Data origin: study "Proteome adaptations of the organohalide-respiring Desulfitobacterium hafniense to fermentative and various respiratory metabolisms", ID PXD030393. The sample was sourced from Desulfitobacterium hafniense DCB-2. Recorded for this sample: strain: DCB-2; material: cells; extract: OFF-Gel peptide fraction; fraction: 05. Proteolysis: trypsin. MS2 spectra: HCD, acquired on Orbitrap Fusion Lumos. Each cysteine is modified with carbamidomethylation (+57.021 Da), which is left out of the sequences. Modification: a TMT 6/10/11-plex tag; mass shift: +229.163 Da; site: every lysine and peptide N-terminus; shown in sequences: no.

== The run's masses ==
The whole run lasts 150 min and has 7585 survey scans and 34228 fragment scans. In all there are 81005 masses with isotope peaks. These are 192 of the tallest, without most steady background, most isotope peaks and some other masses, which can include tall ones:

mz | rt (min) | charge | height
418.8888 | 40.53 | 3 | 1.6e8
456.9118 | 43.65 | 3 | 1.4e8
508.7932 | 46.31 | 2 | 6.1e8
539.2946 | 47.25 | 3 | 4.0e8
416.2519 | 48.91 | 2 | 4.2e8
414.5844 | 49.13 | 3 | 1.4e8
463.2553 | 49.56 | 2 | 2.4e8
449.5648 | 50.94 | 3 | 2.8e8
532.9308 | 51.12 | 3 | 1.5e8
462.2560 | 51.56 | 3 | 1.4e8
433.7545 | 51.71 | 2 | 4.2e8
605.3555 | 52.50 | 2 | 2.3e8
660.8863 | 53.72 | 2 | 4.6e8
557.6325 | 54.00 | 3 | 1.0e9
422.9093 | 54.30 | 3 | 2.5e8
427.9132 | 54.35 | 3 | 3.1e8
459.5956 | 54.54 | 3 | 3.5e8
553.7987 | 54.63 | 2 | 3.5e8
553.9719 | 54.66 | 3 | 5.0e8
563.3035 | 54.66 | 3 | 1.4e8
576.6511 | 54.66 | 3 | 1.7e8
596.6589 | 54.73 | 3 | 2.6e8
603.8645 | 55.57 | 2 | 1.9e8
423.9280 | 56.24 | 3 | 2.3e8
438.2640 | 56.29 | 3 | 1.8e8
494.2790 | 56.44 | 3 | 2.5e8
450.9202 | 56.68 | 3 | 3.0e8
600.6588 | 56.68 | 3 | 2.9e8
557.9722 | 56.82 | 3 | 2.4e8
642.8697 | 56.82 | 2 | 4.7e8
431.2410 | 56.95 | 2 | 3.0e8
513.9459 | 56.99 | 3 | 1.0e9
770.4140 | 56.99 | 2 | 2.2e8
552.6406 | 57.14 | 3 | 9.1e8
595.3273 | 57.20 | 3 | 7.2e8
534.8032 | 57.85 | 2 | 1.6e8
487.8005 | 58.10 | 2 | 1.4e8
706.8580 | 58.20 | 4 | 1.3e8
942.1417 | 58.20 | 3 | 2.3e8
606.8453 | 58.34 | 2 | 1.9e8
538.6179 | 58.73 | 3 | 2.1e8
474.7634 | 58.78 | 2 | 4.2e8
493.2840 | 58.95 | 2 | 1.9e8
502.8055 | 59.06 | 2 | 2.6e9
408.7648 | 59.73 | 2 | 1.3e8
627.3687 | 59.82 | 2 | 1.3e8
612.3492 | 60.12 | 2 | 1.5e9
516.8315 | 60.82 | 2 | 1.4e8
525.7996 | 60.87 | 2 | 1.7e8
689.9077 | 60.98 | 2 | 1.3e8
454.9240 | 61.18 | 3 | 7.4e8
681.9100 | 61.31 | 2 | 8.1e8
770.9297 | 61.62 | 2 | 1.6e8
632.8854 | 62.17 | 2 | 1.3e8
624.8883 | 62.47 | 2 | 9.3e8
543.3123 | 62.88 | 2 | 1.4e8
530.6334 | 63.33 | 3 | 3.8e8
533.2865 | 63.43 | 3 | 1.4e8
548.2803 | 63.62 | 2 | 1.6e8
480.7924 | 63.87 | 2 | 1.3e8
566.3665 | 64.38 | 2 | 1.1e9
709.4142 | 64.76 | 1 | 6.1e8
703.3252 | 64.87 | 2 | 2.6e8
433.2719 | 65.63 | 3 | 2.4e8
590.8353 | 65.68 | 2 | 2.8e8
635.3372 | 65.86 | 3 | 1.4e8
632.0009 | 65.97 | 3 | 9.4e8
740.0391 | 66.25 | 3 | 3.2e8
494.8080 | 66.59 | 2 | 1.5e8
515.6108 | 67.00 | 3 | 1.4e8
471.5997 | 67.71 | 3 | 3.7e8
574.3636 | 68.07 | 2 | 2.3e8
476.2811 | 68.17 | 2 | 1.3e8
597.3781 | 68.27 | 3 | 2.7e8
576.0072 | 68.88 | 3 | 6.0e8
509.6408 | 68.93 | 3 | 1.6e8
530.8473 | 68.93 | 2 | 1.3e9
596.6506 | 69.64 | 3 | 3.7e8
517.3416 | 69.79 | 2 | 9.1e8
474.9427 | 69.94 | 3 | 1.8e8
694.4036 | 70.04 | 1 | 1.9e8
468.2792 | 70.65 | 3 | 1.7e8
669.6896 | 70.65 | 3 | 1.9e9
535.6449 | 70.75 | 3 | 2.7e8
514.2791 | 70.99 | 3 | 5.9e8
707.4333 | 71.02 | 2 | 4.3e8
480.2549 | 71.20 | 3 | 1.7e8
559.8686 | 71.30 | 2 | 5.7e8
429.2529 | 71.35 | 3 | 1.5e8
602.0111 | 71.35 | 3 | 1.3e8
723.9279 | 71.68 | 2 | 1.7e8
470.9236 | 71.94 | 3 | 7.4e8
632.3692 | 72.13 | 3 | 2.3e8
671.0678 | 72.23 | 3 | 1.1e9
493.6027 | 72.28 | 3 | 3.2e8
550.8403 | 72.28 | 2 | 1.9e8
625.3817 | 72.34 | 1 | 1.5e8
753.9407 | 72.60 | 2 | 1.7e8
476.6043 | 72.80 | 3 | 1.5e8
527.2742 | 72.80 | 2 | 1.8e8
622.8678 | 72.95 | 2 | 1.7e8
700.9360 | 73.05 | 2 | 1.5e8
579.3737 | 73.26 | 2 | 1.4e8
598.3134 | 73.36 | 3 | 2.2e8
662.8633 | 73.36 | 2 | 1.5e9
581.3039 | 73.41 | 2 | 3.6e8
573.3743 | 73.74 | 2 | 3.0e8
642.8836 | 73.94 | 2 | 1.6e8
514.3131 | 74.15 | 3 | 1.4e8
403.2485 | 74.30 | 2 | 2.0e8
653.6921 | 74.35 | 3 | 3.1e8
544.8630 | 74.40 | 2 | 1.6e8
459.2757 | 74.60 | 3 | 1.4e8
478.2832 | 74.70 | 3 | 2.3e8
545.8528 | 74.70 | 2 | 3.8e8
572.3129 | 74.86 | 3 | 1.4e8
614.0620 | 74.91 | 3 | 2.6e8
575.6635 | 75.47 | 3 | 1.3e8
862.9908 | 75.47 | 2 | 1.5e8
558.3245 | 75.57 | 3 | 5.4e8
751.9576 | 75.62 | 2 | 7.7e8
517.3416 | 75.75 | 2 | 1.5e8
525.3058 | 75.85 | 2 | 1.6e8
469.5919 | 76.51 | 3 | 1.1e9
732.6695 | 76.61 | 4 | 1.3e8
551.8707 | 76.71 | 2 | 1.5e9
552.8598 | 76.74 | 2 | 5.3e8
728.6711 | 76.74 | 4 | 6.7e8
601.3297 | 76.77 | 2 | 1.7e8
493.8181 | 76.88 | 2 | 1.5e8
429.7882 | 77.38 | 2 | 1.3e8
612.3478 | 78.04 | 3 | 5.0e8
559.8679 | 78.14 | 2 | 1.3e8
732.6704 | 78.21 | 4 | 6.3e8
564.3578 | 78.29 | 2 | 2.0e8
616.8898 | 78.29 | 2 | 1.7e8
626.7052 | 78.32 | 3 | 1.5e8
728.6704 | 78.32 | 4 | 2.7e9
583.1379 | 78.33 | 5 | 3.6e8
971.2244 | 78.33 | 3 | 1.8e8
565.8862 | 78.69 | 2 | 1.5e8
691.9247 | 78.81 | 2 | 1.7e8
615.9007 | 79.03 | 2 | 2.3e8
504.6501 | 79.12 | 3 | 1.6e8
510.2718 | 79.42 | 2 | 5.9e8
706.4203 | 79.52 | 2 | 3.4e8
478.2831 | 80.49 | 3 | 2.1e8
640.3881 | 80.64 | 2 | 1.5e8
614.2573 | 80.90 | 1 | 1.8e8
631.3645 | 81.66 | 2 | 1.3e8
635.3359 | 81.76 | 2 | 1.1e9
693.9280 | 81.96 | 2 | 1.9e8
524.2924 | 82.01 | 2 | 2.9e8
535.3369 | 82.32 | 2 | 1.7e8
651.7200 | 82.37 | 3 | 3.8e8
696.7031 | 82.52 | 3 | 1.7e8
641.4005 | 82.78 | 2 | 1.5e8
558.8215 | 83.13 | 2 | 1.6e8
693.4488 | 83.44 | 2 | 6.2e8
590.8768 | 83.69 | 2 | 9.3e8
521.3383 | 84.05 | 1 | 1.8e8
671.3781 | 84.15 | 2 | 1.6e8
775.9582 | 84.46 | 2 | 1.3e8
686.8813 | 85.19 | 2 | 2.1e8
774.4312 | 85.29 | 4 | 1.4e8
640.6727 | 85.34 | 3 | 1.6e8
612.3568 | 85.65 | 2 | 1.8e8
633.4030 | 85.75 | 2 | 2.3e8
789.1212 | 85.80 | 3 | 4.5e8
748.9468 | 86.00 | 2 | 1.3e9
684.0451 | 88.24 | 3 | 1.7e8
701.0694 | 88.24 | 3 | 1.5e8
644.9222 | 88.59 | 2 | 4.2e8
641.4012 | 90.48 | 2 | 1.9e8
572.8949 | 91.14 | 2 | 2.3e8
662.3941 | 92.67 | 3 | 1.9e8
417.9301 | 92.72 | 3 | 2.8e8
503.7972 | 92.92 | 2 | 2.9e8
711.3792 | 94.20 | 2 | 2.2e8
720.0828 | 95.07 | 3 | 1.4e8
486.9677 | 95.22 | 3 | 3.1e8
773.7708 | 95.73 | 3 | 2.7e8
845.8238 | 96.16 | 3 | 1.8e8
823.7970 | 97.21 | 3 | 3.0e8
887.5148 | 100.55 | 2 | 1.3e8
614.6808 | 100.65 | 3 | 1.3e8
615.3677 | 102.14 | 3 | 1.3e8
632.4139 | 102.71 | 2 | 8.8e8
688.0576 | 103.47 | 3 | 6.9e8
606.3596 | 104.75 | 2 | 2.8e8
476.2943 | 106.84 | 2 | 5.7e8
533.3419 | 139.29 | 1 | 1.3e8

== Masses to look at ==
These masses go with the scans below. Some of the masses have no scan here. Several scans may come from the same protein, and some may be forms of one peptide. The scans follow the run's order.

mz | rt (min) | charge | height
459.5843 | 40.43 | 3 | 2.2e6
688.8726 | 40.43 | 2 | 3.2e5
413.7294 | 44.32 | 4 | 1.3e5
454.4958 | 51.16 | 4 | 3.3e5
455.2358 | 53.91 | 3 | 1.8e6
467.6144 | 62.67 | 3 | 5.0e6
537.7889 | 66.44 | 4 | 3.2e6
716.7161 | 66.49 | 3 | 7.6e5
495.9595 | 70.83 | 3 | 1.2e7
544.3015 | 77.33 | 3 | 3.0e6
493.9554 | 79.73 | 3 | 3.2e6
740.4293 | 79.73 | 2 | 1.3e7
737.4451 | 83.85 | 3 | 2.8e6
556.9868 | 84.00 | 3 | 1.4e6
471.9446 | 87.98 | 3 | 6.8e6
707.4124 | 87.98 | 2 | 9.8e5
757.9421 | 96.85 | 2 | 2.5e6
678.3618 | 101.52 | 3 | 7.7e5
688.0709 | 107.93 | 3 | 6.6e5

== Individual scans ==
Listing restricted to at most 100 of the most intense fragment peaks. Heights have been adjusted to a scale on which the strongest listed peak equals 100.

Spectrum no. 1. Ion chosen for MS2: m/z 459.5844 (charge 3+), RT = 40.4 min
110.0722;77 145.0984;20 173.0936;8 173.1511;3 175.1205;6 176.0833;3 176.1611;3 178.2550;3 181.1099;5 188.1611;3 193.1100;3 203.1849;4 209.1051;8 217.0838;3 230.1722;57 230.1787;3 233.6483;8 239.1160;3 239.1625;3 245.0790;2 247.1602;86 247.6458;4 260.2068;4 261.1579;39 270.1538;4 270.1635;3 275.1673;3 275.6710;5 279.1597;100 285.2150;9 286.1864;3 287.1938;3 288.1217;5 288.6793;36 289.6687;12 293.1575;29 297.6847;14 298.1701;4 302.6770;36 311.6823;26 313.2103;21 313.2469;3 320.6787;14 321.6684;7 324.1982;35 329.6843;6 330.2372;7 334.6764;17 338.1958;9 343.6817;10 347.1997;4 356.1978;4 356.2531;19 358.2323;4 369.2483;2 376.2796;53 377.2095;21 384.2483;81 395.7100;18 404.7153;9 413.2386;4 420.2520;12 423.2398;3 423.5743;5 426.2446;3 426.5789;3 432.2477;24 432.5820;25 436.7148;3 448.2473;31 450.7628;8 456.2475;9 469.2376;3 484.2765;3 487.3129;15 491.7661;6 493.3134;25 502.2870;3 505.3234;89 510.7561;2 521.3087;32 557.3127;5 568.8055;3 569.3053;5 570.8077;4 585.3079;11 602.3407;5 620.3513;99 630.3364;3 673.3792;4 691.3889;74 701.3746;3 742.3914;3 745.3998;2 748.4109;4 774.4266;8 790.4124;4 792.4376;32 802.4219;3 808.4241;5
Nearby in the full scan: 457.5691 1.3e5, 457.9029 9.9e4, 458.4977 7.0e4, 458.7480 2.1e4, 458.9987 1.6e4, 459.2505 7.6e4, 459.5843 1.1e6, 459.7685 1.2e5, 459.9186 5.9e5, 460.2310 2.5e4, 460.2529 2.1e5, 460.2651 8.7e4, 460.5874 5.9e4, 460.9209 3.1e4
Sequences that fit:
1. M[Oxidation]AHTADEK - near certain, 99%
Fragment ions: y1 (376.2796) | y2 (505.3234) | y3 (620.3513) | y4 (691.3889) | y5 (792.4376) | b1 (377.2095) | b2 (448.2473) | b3 (585.3079) | b3^2 (293.1575) | b4^2 (343.6817) | b6^2 (436.7148) | y2-18 (487.3129) | y3-18 (602.3407) | y4-18 (673.3792) | y5-18 (774.4266) | y6-18^2 (456.2475) | y7-18^2 (491.7661) | b2-64 (384.2483) | b3-64 (521.3087) | b4-18^2 (334.6764) | b6-64 (808.4241) | a2 (420.2520) | a3 (557.3127) | internal TAD (288.1217) | H immonium (110.0722) | intact tag (230.1722)

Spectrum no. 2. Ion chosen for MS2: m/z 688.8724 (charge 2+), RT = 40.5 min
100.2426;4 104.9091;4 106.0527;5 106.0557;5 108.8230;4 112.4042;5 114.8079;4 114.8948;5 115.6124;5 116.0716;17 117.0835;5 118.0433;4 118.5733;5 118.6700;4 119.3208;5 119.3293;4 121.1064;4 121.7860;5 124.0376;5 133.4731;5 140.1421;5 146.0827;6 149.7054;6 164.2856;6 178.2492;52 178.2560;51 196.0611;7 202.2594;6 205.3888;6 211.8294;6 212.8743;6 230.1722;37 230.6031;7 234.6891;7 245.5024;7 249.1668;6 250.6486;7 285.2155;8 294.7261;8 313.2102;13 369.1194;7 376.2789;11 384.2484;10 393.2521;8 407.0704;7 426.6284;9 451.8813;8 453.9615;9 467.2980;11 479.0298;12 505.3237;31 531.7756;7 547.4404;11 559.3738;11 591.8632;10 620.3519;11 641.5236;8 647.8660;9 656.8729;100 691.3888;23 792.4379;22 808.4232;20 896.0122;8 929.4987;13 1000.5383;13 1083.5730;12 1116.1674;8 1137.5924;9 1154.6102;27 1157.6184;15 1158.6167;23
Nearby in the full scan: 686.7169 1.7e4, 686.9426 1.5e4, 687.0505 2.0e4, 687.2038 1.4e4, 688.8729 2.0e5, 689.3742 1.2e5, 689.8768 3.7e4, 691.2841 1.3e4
The same neutral mass as scan 1, at another charge and at about the same time. Recurring here: that scan's y1, y2, y3, y4 and y5.
Sequences that fit:
1. M[Oxidation]AHTADEK - very likely, 90%
Fragment ions: y1 (376.2789) | y2 (505.3237) | y3 (620.3519) | y4 (691.3888) | y5 (792.4379) | y6 (929.4987) | y7 (1000.5383) | b2-64 (384.2484) | b6-64 (808.4232) | precursor-64^2 (656.8729) | intact tag (230.1722)

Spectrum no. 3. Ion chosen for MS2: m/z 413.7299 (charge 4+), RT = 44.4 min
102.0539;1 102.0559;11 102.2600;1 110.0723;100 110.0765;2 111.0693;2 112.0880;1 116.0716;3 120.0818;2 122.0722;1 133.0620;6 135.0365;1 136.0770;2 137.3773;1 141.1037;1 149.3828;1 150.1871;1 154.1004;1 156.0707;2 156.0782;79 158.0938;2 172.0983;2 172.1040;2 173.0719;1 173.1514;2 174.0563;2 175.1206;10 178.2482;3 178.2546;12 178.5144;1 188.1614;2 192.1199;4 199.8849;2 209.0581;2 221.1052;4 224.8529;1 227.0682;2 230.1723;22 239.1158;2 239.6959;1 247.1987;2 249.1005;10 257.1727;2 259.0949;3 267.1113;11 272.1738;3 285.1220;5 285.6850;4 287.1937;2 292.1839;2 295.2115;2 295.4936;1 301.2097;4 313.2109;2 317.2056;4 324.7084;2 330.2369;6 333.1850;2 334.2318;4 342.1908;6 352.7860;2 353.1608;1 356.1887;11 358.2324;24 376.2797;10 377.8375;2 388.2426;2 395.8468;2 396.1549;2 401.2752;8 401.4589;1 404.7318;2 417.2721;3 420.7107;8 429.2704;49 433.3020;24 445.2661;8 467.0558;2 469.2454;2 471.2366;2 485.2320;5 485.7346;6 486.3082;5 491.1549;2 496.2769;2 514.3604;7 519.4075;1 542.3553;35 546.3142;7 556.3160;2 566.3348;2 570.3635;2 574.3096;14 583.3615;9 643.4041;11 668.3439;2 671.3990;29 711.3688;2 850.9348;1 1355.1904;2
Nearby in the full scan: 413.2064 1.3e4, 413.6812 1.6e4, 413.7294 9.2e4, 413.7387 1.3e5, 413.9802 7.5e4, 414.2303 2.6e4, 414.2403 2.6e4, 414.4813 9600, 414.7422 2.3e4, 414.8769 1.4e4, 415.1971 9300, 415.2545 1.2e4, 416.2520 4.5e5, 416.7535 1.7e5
Sequences that fit:
1. SQEHEELHGK - near certain, 99%
Fragment ions: y1 (376.2797) | y2 (433.3020) | y3 (570.3635) | y3^2 (285.6850) | b1 (317.2056) | b2 (445.2661) | b3 (574.3096) | b4 (711.3688) | b4^2 (356.1887) | b5^2 (420.7107) | b6^2 (485.2320) | a2 (417.2721) | a3 (546.3142) | internal EHE (396.1549) | E immonium (102.0559) | H immonium (110.0723) | intact tag (230.1723) | b6^2 13C (485.7346)

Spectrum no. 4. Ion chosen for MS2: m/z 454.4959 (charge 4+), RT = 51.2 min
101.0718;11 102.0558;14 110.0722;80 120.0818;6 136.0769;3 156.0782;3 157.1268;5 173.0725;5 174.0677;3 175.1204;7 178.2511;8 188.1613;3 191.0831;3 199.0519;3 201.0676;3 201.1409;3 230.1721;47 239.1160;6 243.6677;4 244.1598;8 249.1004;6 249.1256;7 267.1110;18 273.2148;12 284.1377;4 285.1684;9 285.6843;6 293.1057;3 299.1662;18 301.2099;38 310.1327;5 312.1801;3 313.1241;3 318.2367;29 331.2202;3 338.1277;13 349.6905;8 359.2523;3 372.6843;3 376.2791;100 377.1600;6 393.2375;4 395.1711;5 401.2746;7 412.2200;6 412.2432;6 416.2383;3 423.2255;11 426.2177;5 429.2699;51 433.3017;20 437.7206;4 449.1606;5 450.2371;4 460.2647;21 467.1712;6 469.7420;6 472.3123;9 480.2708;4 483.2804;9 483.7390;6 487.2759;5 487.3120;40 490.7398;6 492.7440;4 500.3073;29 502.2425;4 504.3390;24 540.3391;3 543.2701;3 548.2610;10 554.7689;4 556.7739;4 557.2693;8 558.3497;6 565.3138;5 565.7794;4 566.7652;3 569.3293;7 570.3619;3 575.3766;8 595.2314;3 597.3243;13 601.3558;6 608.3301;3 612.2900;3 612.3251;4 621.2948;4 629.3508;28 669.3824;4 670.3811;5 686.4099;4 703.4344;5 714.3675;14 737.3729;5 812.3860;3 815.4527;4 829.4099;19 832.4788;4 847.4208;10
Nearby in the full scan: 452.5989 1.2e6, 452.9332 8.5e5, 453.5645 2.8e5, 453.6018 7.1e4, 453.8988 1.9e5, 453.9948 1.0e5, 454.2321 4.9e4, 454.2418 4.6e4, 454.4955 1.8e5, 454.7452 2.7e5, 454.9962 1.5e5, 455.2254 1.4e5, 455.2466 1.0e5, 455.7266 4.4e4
Against scan 3, this peptide measures about 163.06 Da heavier. Shared peaks include that scan's y1, y2, y3 and y3^2. Moved by the same mass, divided by the ion's charge: scan 3's b1 to 480.2708 (b2 here), b2 to 608.3301 (b3 here), b3 to 737.3729 (b4 here), b4^2 to 437.7206 (b5^2 here), b5^2 to 502.2425 (b6^2 here).
Sequences that fit:
1. YSQEHEELHGK - near certain, 99%
Fragment ions: y1 (376.2791) | y2 (433.3017) | y3 (570.3619) | y3^2 (285.6843) | b1 (393.2375) | b2 (480.2708) | b3 (608.3301) | b4 (737.3729) | b5^2 (437.7206) | b6^2 (502.2425) | b7^2 (566.7652) | y1-17 (359.2523) | precursor-17^4 (450.2371) | internal QEH-18 (377.1600) | internal QEH (395.1711) | Q immonium (101.0718) | E immonium (102.0558) | H immonium (110.0722) | Y immonium (136.0769) | intact tag (230.1721)

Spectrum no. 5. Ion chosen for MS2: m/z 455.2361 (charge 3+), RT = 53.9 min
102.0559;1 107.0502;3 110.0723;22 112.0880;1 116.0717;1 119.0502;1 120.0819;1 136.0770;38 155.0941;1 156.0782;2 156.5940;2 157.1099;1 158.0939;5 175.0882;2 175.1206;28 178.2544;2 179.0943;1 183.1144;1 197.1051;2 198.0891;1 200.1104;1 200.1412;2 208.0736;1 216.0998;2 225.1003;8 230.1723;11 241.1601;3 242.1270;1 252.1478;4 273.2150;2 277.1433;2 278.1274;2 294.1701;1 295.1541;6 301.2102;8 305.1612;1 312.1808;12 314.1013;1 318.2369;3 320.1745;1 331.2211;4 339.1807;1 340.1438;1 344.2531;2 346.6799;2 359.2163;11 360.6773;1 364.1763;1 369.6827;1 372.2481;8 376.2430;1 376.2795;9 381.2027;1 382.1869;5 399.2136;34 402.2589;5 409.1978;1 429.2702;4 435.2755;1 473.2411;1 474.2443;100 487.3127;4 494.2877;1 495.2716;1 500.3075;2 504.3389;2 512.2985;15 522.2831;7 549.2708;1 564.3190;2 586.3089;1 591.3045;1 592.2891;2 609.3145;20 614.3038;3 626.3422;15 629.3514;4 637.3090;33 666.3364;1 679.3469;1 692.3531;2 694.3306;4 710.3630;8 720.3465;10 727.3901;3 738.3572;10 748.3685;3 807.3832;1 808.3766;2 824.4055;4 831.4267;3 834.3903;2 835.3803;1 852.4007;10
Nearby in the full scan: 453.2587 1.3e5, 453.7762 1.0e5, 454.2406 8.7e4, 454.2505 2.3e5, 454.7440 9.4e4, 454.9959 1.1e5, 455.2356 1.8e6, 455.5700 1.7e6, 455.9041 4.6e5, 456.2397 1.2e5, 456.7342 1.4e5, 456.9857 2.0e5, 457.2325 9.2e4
Sequences that fit:
1. EDYTNLSHR - near certain, 99%
Fragment ions: y1 (175.1206) | y2 (312.1808) | y2^2 (156.5940) | y3 (399.2136) | y3^2 (200.1104) | y4 (512.2985) | y5 (626.3422) | y6 (727.3901) | b1 (359.2163) | b2 (474.2443) | b3 (637.3090) | b4 (738.3572) | b5 (852.4007) | y1-18 (157.1099) | y1-17 (158.0939) | y2-18 (294.1701) | y2-17 (295.1541) | y3-18 (381.2027) | y3-17 (382.1869) | y4-18 (494.2877) | y4-17 (495.2716) | y5-17^2 (305.1612) | y6-17 (710.3630) | b4-18 (720.3465) | b5-18 (834.3903) | b5-17 (835.3803) | a1 (331.2211) | a3 (609.3145) | a5 (824.4055) | internal SH-28 (197.1051) | internal TN-18 (198.0891) | internal TN (216.0998) | internal SH (225.1003) | E immonium (102.0559) | H immonium (110.0723) | R-17 immonium (112.0880) | Y immonium (136.0770) | intact tag (230.1723)

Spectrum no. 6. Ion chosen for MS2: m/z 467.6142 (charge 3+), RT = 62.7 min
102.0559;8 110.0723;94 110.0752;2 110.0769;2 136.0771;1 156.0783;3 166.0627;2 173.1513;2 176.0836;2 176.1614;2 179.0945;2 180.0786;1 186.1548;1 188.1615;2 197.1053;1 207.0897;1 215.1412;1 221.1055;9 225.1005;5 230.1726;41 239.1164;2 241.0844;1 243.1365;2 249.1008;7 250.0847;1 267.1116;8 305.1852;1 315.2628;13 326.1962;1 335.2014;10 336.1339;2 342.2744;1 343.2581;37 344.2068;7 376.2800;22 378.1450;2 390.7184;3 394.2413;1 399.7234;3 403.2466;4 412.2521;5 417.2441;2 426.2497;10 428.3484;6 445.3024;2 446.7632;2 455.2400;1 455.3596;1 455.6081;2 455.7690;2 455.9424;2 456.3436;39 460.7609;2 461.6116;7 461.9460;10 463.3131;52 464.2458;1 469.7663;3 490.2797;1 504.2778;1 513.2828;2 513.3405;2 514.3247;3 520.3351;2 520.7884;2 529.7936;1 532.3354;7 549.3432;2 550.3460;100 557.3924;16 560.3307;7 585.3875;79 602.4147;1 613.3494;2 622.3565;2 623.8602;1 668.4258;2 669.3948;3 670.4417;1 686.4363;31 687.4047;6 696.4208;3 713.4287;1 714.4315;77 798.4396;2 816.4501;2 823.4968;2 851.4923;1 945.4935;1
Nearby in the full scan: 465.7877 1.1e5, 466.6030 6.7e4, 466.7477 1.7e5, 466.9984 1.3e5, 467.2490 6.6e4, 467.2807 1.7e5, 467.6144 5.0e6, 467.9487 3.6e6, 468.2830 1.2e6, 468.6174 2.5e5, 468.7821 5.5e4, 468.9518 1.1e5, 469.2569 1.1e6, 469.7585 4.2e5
Sequences that fit:
1. LLEEHSSK - near certain, 99%
Fragment ions: y1 (376.2800) | y2 (463.3131) | y3 (550.3460) | y4 (687.4047) | y4^2 (344.2068) | y5 (816.4501) | y6 (945.4935) | y7^2 (529.7936) | b1 (343.2581) | b2 (456.3436) | b3 (585.3875) | b4 (714.4315) | b5 (851.4923) | b5^2 (426.2497) | b6^2 (469.7663) | b7^2 (513.2828) | y2-18 (445.3024) | y3-18 (532.3354) | y4-18 (669.3948) | y4-18^2 (335.2014) | y5-18 (798.4396) | y5-18^2 (399.7234) | y6-18^2 (464.2458) | y7-18^2 (520.7884) | b4-18 (696.4208) | b5-18^2 (417.2441) | b6-18^2 (460.7609) | b7-18^2 (504.2778) | a1 (315.2628) | a2 (428.3484) | a3 (557.3924) | a4 (686.4363) | a5 (823.4968) | precursor-18^3 (461.6116) | internal HS-28 (197.1053) | internal HS-18 (207.0897) | internal LE-28 (215.1412) | internal HS (225.1005) | internal EH-28 (239.1164) | internal LE (243.1365) | internal EH-18 (249.1008) | internal EH (267.1116) | E immonium (102.0559) | H immonium (110.0723) | intact tag (230.1726) | precursor-18^3 13C (461.9460)

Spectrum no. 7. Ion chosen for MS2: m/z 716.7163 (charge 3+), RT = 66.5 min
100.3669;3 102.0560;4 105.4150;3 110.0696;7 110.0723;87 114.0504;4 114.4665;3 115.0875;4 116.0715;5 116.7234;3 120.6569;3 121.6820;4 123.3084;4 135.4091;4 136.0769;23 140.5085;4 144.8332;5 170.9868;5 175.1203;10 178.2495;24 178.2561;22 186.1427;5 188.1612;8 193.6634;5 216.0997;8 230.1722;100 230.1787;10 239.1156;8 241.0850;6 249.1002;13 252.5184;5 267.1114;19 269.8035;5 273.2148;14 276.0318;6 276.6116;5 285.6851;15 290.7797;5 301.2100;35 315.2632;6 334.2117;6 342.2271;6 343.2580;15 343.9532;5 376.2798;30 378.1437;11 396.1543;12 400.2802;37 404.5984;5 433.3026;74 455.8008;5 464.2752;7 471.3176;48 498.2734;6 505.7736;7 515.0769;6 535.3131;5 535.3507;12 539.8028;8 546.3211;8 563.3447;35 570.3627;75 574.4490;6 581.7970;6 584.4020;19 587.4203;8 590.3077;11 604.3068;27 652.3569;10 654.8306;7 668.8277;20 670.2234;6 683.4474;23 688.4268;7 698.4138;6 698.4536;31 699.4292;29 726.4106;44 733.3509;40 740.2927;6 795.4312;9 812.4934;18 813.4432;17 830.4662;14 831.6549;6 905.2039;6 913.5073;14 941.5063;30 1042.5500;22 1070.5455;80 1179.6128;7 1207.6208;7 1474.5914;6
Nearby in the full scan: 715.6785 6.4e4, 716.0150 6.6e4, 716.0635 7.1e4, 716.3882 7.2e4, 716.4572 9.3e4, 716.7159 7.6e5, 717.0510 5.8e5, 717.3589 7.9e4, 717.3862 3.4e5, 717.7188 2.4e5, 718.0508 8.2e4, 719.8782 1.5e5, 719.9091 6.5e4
Relative to scan 4, this peptide measures about 333.17 Da heavier. Recurring here: scan 4's y1, y2, y3 and y3^2. Moved by the same mass, divided by the ion's charge: that scan's b1 to 726.4106 (b4 here), b2 to 813.4432 (b5 here), b3 to 941.5063 (b6 here), b4 to 1070.5455 (b7 here), b5^2 to 604.3068 (b8^2 here).
Sequences that fit:
1. LGYYSQEHEELHGK - near certain, 99%
Fragment ions: y1 (376.2798) | y2 (433.3026) | y3 (570.3627) | y3^2 (285.6851) | y4 (683.4474) | y4^2 (342.2271) | y5 (812.4934) | y7^2 (539.8028) | b1 (343.2580) | b2 (400.2802) | b3 (563.3447) | b4 (726.4106) | b5 (813.4432) | b6 (941.5063) | b7 (1070.5455) | b8^2 (604.3068) | b9^2 (668.8277) | b10^2 (733.3509) | b5-18 (795.4312) | a1 (315.2632) | a3 (535.3507) | a4 (698.4138) | a6 (913.5073) | a7 (1042.5500) | internal SQ (216.0997) | internal EH-28 (239.1156) | internal EH-18 (249.1002) | internal EH (267.1114) | internal EHE-18 (378.1437) | internal EHE (396.1543) | E immonium (102.0560) | H immonium (110.0723) | Y immonium (136.0769) | intact tag (230.1722)

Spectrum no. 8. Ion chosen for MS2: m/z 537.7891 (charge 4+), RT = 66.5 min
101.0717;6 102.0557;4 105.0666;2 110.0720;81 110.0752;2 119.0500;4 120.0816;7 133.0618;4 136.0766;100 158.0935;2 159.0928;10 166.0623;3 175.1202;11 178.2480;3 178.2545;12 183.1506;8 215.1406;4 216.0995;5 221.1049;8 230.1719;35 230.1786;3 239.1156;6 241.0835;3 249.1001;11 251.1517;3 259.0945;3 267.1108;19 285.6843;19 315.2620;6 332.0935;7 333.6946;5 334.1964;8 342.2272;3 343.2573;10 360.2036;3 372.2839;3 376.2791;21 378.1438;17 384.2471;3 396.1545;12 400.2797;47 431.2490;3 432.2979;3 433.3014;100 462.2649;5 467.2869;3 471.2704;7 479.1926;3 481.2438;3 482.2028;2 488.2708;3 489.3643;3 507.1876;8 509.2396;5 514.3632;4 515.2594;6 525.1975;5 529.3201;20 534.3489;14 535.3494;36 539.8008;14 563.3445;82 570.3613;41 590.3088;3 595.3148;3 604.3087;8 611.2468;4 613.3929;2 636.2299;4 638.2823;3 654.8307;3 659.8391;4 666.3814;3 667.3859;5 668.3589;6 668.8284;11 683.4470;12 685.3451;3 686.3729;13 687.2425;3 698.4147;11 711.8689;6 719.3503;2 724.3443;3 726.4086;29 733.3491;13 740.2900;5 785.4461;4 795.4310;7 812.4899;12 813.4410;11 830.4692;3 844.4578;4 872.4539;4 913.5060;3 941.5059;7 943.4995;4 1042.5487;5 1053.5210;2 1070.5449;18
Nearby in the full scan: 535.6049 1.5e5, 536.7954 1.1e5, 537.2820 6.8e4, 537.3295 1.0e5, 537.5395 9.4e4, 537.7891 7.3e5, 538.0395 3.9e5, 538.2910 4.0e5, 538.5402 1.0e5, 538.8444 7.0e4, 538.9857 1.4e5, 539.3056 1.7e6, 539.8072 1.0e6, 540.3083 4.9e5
The same neutral mass as scan 7, at another charge and at about the same time. The peaks in common include that scan's y1, y2, y3, y3^2, y4, y4^2, y5 and y7^2.
Sequences that fit:
1. LGYYSQEHEELHGK - near certain, 99%
Fragment ions: y1 (376.2791) | y2 (433.3014) | y3 (570.3613) | y3^2 (285.6843) | y4 (683.4470) | y4^2 (342.2272) | y5 (812.4899) | y6^2 (471.2704) | y7^2 (539.8008) | y7^3 (360.2036) | y9^2 (668.3589) | y10^2 (711.8689) | b1 (343.2573) | b2 (400.2797) | b3 (563.3445) | b4 (726.4086) | b5 (813.4410) | b6 (941.5059) | b7 (1070.5449) | b8^2 (604.3087) | b9^2 (668.8284) | b10^2 (733.3491) | y6-18^2 (462.2649) | y8-18^2 (595.3148) | y9-17^2 (659.8391) | b5-18 (795.4310) | b7-17 (1053.5210) | b10-18^2 (724.3443) | a1 (315.2620) | a2 (372.2839) | a3 (535.3494) | a4 (698.4147) | a5 (785.4461) | a6 (913.5060) | a7 (1042.5487) | internal SQ (216.0995) | internal EH-28 (239.1156) | internal EE-18 (241.0835) | internal EH-18 (249.1001) | internal LH (251.1517) | internal EE (259.0945) | internal EH (267.1108) | internal EHE-18 (378.1438) | internal EHE (396.1545) | internal SQEH (482.2028) | internal HEEL (509.2396) | internal EHEE (525.1975) | Q immonium (101.0717) | E immonium (102.0557) | H immonium (110.0720) | Y immonium (136.0766) | intact tag (230.1719)

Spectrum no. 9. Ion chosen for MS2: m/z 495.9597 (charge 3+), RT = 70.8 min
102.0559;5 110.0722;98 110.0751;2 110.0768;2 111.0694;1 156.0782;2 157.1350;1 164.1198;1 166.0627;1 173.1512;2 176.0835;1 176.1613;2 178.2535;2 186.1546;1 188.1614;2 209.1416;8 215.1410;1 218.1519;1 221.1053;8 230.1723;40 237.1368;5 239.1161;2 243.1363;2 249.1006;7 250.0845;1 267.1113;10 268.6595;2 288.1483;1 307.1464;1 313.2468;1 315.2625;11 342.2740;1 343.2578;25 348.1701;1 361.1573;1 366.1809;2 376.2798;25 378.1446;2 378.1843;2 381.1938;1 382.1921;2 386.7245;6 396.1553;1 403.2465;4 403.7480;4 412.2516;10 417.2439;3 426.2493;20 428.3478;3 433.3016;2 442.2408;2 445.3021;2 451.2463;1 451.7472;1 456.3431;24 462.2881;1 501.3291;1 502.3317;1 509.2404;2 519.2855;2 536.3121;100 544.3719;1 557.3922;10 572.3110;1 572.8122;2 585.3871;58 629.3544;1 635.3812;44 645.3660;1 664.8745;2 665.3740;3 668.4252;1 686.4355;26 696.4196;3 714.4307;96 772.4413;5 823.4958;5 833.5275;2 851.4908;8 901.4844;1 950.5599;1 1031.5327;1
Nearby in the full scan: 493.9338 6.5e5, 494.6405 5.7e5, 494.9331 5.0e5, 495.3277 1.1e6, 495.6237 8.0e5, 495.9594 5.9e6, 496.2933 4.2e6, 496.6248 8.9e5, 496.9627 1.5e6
Sequences that fit:
1. ILEEHVCK - near certain, 99%
Fragment ions: y1 (376.2798) | y2 (536.3121) | y2^2 (268.6595) | y3 (635.3812) | y4 (772.4413) | y4^2 (386.7245) | y5 (901.4844) | y5^2 (451.2463) | y7^2 (572.3110) | b1 (343.2578) | b2 (456.3431) | b3 (585.3871) | b4 (714.4307) | b5 (851.4908) | b5^2 (426.2493) | b6 (950.5599) | y2-17 (519.2855) | y5-18^2 (442.2408) | b4-18 (696.4196) | b5-18^2 (417.2439) | a1 (315.2625) | a2 (428.3478) | a3 (557.3922) | a4 (686.4355) | a5 (823.4958) | internal HV-28 (209.1416) | internal LE-28 (215.1410) | internal HV (237.1368) | internal EH-28 (239.1161) | internal LE (243.1363) | internal EH-18 (249.1006) | internal EH (267.1113) | internal EHV-18 (348.1701) | internal EHV (366.1809) | internal EEH-18 (378.1446) | internal EEH (396.1553) | internal LEEH (509.2404) | E immonium (102.0559) | H immonium (110.0722) | intact tag (230.1723) | y5^2 13C (451.7472) | y7^2 13C (572.8122)

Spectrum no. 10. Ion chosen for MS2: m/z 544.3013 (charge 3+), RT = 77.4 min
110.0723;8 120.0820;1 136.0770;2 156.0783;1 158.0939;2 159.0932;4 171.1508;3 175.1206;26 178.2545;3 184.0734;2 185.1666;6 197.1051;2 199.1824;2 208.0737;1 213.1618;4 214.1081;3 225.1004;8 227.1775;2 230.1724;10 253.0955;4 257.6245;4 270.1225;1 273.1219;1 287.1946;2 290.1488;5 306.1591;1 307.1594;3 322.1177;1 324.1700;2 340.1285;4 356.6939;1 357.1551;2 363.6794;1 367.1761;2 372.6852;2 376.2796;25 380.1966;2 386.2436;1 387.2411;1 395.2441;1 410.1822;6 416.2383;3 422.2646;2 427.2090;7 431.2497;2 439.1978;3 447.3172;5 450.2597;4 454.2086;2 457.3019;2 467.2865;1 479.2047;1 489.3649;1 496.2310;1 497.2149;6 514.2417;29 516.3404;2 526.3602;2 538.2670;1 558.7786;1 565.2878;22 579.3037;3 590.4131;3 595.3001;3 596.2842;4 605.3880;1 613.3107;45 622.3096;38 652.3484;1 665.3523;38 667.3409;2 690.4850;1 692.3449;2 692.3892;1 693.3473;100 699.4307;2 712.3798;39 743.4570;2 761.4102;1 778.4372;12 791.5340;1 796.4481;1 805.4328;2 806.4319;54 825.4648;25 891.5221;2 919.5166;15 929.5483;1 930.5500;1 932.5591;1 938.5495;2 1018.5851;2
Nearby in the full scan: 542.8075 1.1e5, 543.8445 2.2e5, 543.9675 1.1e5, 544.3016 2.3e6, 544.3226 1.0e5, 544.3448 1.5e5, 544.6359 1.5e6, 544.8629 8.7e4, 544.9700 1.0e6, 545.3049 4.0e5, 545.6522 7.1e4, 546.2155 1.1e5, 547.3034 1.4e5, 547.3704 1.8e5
Sequences that fit:
1. GYDGAILVVSHDR - near certain, 99%
Fragment ions: y1 (175.1206) | y2 (290.1488) | y3 (427.2090) | y3^2 (214.1081) | y4 (514.2417) | y4^2 (257.6245) | y5 (613.3107) | y5^2 (307.1594) | y6 (712.3798) | y6^2 (356.6939) | y7 (825.4648) | y8 (938.5495) | b1 (287.1946) | b2 (450.2597) | b3 (565.2878) | b4 (622.3096) | b5 (693.3473) | b6 (806.4319) | b7 (919.5166) | b8 (1018.5851) | y1-17 (158.0939) | y2-17 (273.1219) | y3-17 (410.1822) | y4-18 (496.2310) | y4-17 (497.2149) | y5-18 (595.3001) | y5-17 (596.2842) | a2 (422.2646) | a5 (665.3523) | a6 (778.4372) | a7 (891.5221) | internal LV-28 (185.1666) | internal SH-28 (197.1051) | internal IL-28 (199.1824) | internal LV (213.1618) | internal SH (225.1004) | internal IL (227.1775) | internal HD (253.0955) | internal VSH-18 (306.1591) | internal SHD-18 (322.1177) | internal VSH (324.1700) | internal SHD (340.1285) | internal VSHD (439.1978) | H immonium (110.0723) | Y immonium (136.0770) | intact tag (230.1724)

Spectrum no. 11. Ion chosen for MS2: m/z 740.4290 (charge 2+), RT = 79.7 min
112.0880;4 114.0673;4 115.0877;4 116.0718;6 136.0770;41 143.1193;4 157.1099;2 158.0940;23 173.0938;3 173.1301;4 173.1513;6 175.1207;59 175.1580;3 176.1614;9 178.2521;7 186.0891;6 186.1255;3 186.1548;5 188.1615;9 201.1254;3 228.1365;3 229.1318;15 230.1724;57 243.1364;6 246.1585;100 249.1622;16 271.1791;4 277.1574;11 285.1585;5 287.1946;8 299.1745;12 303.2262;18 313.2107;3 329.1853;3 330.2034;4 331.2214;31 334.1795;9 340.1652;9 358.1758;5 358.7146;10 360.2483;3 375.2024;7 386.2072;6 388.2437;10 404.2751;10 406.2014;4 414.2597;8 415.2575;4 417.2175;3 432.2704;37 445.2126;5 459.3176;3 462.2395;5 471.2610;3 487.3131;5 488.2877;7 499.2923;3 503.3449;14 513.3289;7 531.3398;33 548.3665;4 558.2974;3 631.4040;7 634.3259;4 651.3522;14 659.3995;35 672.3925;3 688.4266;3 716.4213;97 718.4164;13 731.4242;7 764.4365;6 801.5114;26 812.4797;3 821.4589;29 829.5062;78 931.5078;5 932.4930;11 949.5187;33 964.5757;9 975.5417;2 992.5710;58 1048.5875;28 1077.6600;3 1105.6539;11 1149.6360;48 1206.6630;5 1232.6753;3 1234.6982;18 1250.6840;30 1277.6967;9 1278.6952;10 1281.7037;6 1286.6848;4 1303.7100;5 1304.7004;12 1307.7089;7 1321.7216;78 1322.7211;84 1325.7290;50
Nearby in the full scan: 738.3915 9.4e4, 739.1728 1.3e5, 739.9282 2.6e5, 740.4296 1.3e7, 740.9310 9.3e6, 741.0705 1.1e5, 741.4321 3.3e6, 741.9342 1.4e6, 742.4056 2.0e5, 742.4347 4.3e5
Sequences that fit:
1. TTVQGIYIEAR - near certain, 99%
Fragment ions: y1 (175.1207) | y2 (246.1585) | y3 (375.2024) | y4 (488.2877) | y5 (651.3522) | y6 (764.4365) | y7 (821.4589) | y8 (949.5187) | y9 (1048.5875) | y10 (1149.6360) | b1 (331.2214) | b2 (432.2704) | b3 (531.3398) | b4 (659.3995) | b5 (716.4213) | b6 (829.5062) | b7 (992.5710) | b8 (1105.6539) | b9 (1234.6982) | y1-18 (157.1099) | y1-17 (158.0940) | y2-17 (229.1318) | y3-17 (358.1758) | y4-17 (471.2610) | y5-17 (634.3259) | y8-18 (931.5078) | y8-17 (932.4930) | b2-18 (414.2597) | b3-18 (513.3289) | b6-17 (812.4797) | b7-17 (975.5417) | a1 (303.2262) | a2 (404.2751) | a3 (503.3449) | a4 (631.4040) | a5 (688.4266) | a6 (801.5114) | a7 (964.5757) | a8 (1077.6600) | precursor-18^2 (731.4242) | internal TV-28 (173.1301) | internal QG (186.0891) | internal TV (201.1254) | internal VQ (228.1365) | internal IE (243.1364) | internal IY-28 (249.1622) | internal IY (277.1574) | internal VQG (285.1585) | internal QGI (299.1745) | internal TVQ (329.1853) | internal GIY (334.1795) | internal TVQG (386.2072) | internal YIE (406.2014) | internal QGIY (462.2395) | R-17 immonium (112.0880) | Y immonium (136.0770) | intact tag (230.1724)

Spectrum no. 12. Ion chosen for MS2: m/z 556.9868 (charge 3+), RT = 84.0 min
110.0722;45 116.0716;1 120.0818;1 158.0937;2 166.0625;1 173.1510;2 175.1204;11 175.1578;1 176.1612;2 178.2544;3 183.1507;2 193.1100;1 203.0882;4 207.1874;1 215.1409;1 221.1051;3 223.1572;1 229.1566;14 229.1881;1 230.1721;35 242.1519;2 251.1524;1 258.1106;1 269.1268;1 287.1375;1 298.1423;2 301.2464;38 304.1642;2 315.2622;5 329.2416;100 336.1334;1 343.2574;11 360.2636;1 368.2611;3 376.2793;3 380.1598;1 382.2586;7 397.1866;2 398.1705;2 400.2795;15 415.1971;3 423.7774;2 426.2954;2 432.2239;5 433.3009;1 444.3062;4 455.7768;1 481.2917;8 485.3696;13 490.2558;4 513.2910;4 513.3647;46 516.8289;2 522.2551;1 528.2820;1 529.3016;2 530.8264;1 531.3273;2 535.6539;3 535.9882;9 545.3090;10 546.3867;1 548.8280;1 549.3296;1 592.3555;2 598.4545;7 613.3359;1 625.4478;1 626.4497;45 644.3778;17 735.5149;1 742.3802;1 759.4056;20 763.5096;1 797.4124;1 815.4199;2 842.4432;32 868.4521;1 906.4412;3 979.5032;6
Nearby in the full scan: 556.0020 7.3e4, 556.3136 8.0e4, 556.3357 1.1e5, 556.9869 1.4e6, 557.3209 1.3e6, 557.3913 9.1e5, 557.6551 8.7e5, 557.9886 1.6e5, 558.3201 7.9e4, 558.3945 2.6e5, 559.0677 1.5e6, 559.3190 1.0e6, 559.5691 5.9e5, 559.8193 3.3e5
Sequences that fit:
1. LGLLHM[Oxidation]DVIQER - near certain, 99%
Fragment ions: y1 (175.1204) | y2 (304.1642) | y3 (432.2239) | y4 (545.3090) | y5 (644.3778) | y6 (759.4056) | y7 (906.4412) | y8^2 (522.2551) | b1 (343.2574) | b2 (400.2795) | b3 (513.3647) | b4 (626.4497) | b5 (763.5096) | b5^2 (382.2586) | b6^2 (455.7768) | b7^2 (513.2910) | y1-17 (158.0937) | y2-17 (287.1375) | y3-17 (415.1971) | y4-17 (528.2820) | y6-17 (742.3802) | y7-64 (842.4432) | y8-64 (979.5032) | y8-64^2 (490.2558) | a1 (315.2622) | a3 (485.3696) | a4 (598.4545) | a5 (735.5149) | precursor-64^3 (535.6539) | internal LH-28 (223.1572) | internal IQ (242.1519) | internal LH (251.1524) | internal QE (258.1106) | H immonium (110.0722) | intact tag (230.1721)

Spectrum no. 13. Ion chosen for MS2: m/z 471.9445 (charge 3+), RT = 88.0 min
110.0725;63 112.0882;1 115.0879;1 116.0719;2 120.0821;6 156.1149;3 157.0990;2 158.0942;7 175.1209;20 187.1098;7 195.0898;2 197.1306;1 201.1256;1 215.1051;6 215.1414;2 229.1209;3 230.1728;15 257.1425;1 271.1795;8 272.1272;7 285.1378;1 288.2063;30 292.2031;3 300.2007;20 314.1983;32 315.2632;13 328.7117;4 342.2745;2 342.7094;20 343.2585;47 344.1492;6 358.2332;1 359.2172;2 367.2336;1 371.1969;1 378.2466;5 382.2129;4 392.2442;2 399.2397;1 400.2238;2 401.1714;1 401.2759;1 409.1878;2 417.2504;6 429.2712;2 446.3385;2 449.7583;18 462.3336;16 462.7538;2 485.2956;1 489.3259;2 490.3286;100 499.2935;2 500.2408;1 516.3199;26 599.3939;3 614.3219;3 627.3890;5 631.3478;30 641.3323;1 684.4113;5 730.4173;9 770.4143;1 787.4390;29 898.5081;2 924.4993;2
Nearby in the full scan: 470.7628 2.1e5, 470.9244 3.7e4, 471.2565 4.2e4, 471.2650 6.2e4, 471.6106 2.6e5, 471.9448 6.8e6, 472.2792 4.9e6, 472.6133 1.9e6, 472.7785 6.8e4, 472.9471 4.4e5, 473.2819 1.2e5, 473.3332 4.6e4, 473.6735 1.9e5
Sequences that fit:
1. LFHGVDVELR - near certain, 99%
Fragment ions: y1 (175.1209) | y2 (288.2063) | y3 (417.2504) | y4 (516.3199) | y5 (631.3478) | y6 (730.4173) | y7 (787.4390) | y8 (924.4993) | y8^2 (462.7538) | b1 (343.2585) | b2 (490.3286) | b3 (627.3890) | b3^2 (314.1983) | b4 (684.4113) | b4^2 (342.7094) | b5^2 (392.2442) | b6 (898.5081) | b6^2 (449.7583) | b7^2 (499.2935) | y1-17 (158.0942) | y2-17 (271.1795) | y3-18 (399.2397) | y3-17 (400.2238) | y5-17 (614.3219) | y7-17 (770.4143) | a1 (315.2632) | a2 (462.3336) | a3 (599.3939) | internal GV (157.0990) | internal VD-28 (187.1098) | internal HG (195.0898) | internal VE-28 (201.1256) | internal VD (215.1051) | internal VE (229.1209) | internal FH-28 (257.1425) | internal GVD (272.1272) | internal FH (285.1378) | internal DVE (344.1492) | internal GVDV (371.1969) | internal HGVD (409.1878) | H immonium (110.0725) | R-17 immonium (112.0882) | F immonium (120.0821) | intact tag (230.1728)

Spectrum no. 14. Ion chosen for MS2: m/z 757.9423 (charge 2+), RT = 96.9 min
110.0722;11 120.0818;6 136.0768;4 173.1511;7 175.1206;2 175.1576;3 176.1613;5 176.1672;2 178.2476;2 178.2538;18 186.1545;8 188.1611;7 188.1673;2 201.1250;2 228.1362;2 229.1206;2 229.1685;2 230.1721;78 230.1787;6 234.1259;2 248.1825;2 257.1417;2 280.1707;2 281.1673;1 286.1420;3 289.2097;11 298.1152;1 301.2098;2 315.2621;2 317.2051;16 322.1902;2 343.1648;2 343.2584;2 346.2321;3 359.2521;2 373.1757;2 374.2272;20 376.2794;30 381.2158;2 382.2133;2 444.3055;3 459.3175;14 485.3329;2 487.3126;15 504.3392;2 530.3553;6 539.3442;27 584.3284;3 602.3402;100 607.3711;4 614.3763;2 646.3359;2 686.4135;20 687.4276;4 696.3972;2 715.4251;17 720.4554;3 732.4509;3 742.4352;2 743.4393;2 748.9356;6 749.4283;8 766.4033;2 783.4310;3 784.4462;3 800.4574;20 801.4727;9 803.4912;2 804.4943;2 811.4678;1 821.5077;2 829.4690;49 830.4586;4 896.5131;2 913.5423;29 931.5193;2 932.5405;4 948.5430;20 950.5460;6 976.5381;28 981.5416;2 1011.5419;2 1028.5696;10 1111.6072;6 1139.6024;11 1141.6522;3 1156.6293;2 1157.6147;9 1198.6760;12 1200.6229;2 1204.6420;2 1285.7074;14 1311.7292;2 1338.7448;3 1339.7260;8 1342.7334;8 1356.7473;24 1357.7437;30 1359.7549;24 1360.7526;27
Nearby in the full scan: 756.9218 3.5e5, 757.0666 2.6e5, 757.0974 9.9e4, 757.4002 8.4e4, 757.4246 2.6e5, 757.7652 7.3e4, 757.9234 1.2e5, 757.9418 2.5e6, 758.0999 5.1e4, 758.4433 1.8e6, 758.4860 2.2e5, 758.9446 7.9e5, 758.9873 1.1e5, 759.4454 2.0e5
Sequences that fit:
1. SGLDLNFYK - near certain, 99%
Fragment ions: y1 (376.2794) | y2 (539.3442) | y3 (686.4135) | y4 (800.4574) | y5 (913.5423) | y6 (1028.5696) | y7 (1141.6522) | y8 (1198.6760) | b1 (317.2051) | b2 (374.2272) | b3 (487.3126) | b4 (602.3402) | b5 (715.4251) | b6 (829.4690) | b7 (976.5381) | b8 (1139.6024) | y1-17 (359.2521) | y4-17 (783.4310) | y5-17 (896.5131) | y6-17 (1011.5419) | b4-18 (584.3284) | a1 (289.2097) | a2 (346.2321) | a3 (459.3175) | a5 (687.4276) | a6 (801.4727) | a7 (948.5430) | a8 (1111.6072) | precursor-18^2 (748.9356) | precursor-17^2 (749.4283) | internal LD-28 (201.1250) | internal LN (228.1362) | internal LD (229.1206) | internal GLD (286.1420) | internal DLN (343.1648) | F immonium (120.0818) | Y immonium (136.0768) | intact tag (230.1721)

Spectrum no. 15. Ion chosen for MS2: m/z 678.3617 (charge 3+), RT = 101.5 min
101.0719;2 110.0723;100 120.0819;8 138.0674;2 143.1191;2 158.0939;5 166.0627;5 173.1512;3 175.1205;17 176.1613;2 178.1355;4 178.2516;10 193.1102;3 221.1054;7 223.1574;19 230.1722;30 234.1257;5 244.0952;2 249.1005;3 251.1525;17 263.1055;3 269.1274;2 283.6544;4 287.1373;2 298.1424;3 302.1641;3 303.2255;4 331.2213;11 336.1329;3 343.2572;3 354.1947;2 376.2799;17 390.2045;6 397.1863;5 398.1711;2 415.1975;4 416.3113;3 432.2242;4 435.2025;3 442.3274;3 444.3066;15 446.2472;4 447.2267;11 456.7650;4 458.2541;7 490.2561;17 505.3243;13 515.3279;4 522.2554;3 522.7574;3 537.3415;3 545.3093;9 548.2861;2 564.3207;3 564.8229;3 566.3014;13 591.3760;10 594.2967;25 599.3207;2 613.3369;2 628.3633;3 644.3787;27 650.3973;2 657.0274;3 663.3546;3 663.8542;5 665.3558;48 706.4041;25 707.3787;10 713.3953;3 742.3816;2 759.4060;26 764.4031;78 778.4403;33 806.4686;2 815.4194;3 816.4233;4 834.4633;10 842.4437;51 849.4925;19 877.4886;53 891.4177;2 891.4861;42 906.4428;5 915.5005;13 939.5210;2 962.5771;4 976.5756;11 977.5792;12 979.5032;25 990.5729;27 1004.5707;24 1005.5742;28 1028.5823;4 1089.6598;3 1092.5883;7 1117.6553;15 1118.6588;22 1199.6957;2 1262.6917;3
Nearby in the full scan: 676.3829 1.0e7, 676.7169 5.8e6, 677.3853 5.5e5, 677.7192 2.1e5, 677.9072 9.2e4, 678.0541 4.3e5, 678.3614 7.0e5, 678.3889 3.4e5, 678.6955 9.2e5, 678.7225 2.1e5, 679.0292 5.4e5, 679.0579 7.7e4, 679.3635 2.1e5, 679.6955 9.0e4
Compared with scan 12, the neutral mass is about 364.12 Da heavier. Recurring here: scan 12's y1, y3, y4, y5, y6, y7 and y8^2. Moved by the same mass, divided by the ion's charge: that scan's b1 to 707.3787 (b4 here), b2 to 764.4031 (b5 here), b3 to 877.4886 (b6 here), b4 to 990.5729 (b7 here), b5^2 to 564.3207 (b8^2 here).
Sequences that fit:
1. CGFLGLLHM[Oxidation]DVIQER - near certain, 99%
Fragment ions: y1 (175.1205) | y3 (432.2242) | y4 (545.3093) | y5 (644.3787) | y6 (759.4060) | y7 (906.4428) | y8^2 (522.2554) | y11^2 (663.8542) | b1 (390.2045) | b2 (447.2267) | b3 (594.2967) | b4 (707.3787) | b5 (764.4031) | b6 (877.4886) | b7 (990.5729) | b8^2 (564.3207) | y1-17 (158.0939) | y2-17 (287.1373) | y3-17 (415.1975) | y6-17 (742.3816) | y7-64 (842.4437) | y8-64 (979.5032) | y8-64^2 (490.2561) | y9-64 (1092.5883) | y11-64 (1262.6917) | a3 (566.3014) | a6 (849.4925) | a7 (962.5771) | precursor-64^3 (657.0274) | Q immonium (101.0719) | H immonium (110.0723) | F immonium (120.0819) | intact tag (230.1722) | y8^2 13C (522.7574) | b8^2 13C (564.8229)

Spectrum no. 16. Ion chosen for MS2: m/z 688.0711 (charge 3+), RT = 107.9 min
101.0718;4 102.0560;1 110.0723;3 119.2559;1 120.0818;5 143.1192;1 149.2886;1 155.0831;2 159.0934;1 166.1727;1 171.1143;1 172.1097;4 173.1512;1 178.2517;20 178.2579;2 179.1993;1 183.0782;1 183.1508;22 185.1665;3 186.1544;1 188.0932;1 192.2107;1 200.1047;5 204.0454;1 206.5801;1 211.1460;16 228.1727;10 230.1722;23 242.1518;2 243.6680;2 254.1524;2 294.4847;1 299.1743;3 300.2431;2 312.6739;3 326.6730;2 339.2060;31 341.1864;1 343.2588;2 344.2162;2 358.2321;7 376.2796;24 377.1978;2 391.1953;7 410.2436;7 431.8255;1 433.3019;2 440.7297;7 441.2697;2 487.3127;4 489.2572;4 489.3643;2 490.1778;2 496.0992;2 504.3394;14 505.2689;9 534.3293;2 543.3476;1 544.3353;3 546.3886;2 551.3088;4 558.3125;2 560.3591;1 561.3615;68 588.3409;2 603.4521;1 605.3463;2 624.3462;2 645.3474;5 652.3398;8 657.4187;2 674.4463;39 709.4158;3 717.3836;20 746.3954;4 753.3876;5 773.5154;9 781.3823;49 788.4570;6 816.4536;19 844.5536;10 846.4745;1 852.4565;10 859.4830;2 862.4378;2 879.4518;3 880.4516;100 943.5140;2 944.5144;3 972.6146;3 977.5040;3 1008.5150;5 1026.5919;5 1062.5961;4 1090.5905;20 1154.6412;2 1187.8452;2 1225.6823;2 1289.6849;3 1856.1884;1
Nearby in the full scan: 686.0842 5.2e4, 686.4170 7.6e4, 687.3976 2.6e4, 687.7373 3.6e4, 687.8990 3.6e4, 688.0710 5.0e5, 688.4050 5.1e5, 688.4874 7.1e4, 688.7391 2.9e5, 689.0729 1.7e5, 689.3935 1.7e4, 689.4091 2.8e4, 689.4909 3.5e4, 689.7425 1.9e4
Sequences that fit:
1. QM[Oxidation]FEVPIQAVIGQK - near certain, 99%
Fragment ions: y1 (376.2796) | y2 (504.3394) | y3 (561.3615) | y4 (674.4463) | y5 (773.5154) | y6 (844.5536) | y7 (972.6146) | y8^2 (543.3476) | b1 (358.2321) | b2 (505.2689) | b3 (652.3398) | b4 (781.3823) | b5 (880.4516) | b6 (977.5040) | b7 (1090.5905) | b9 (1289.6849) | y2-17 (487.3127) | y3-17 (544.3353) | y4-17 (657.4187) | b2-64 (441.2697) | b3-64 (588.3409) | b4-64 (717.3836) | b5-64 (816.4536) | b5-18 (862.4378) | b7-64 (1026.5919) | b9-64 (1225.6823) | a3 (624.3462) | a4 (753.3876) | a5 (852.4565) | a7 (1062.5961) | internal AV-28 (143.1192) | internal AV (171.1143) | internal QA-28 (172.1097) | internal PI-28 (183.1508) | internal QA (200.1047) | internal PI (211.1460) | internal IQ (242.1518) | internal QAV (299.1743) | internal PIQ (339.2060) | internal PIQA (410.2436) | Q immonium (101.0718) | E immonium (102.0560) | F immonium (120.0818) | intact tag (230.1722)

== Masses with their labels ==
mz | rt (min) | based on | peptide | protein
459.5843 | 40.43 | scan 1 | M[Oxidation]AHTADEK | ABC transporter related (B8FU84)
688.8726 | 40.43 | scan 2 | M[Oxidation]AHTADEK | ABC transporter related (B8FU84)
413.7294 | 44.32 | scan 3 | SQEHEELHGK | ABC transporter related (B8FU84)
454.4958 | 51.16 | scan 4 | YSQEHEELHGK | ABC transporter related (B8FU84)
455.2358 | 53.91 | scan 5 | EDYTNLSHR | Uncharacterized protein (B8G157)
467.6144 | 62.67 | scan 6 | LLEEHSSK | Uncharacterized protein (B8G157)
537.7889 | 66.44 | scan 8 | LGYYSQEHEELHGK | ABC transporter related (B8FU84)
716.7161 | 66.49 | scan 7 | LGYYSQEHEELHGK | ABC transporter related (B8FU84)
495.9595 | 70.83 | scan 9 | ILEEHVCK | MazG nucleotide pyrophosphohydrolase (B8FVM9)
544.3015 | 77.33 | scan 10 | GYDGAILVVSHDR | ABC transporter related (B8FU84)
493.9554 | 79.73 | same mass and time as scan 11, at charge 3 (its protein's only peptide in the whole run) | TTVQGIYIEAR | Dhaf_1981 (or a close relative) (rests on one peptide)
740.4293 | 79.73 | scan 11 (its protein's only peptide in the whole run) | TTVQGIYIEAR | Dhaf_1981 (or a close relative) (rests on one peptide)
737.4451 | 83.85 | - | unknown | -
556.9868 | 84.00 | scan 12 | LGLLHM[Oxidation]DVIQER | lepA
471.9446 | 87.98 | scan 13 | LFHGVDVELR | ABC transporter related (B8FU84)
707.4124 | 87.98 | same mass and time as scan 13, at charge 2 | LFHGVDVELR | ABC transporter related (B8FU84)
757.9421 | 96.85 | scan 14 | SGLDLNFYK | protein-glutamate O-methyltransferase (B8FTW8)
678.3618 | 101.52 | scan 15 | CGFLGLLHM[Oxidation]DVIQER | lepA
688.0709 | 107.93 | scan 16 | QM[Oxidation]FEVPIQAVIGQK | lepA

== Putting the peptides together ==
- Scans 1, 2, 3, 4, 7, 8, 10 and 13: 6 peptides of ABC transporter related (Dhaf_2470, B8FU84). These scans cover residues 106-113, 201-213, 333-342 and 382-395 of its 620 residues.
- Scans 5 and 6: 2 peptides of Uncharacterized protein (Dhaf_1215, B8G157). These scans cover residues 76-84 and 127-134 of its 179 residues.
- Scans 12, 15 and 16: 3 peptides of Elongation factor 4 (lepA, B8FUP2). These scans cover residues 344-358 and 527-540 of its 601 residues.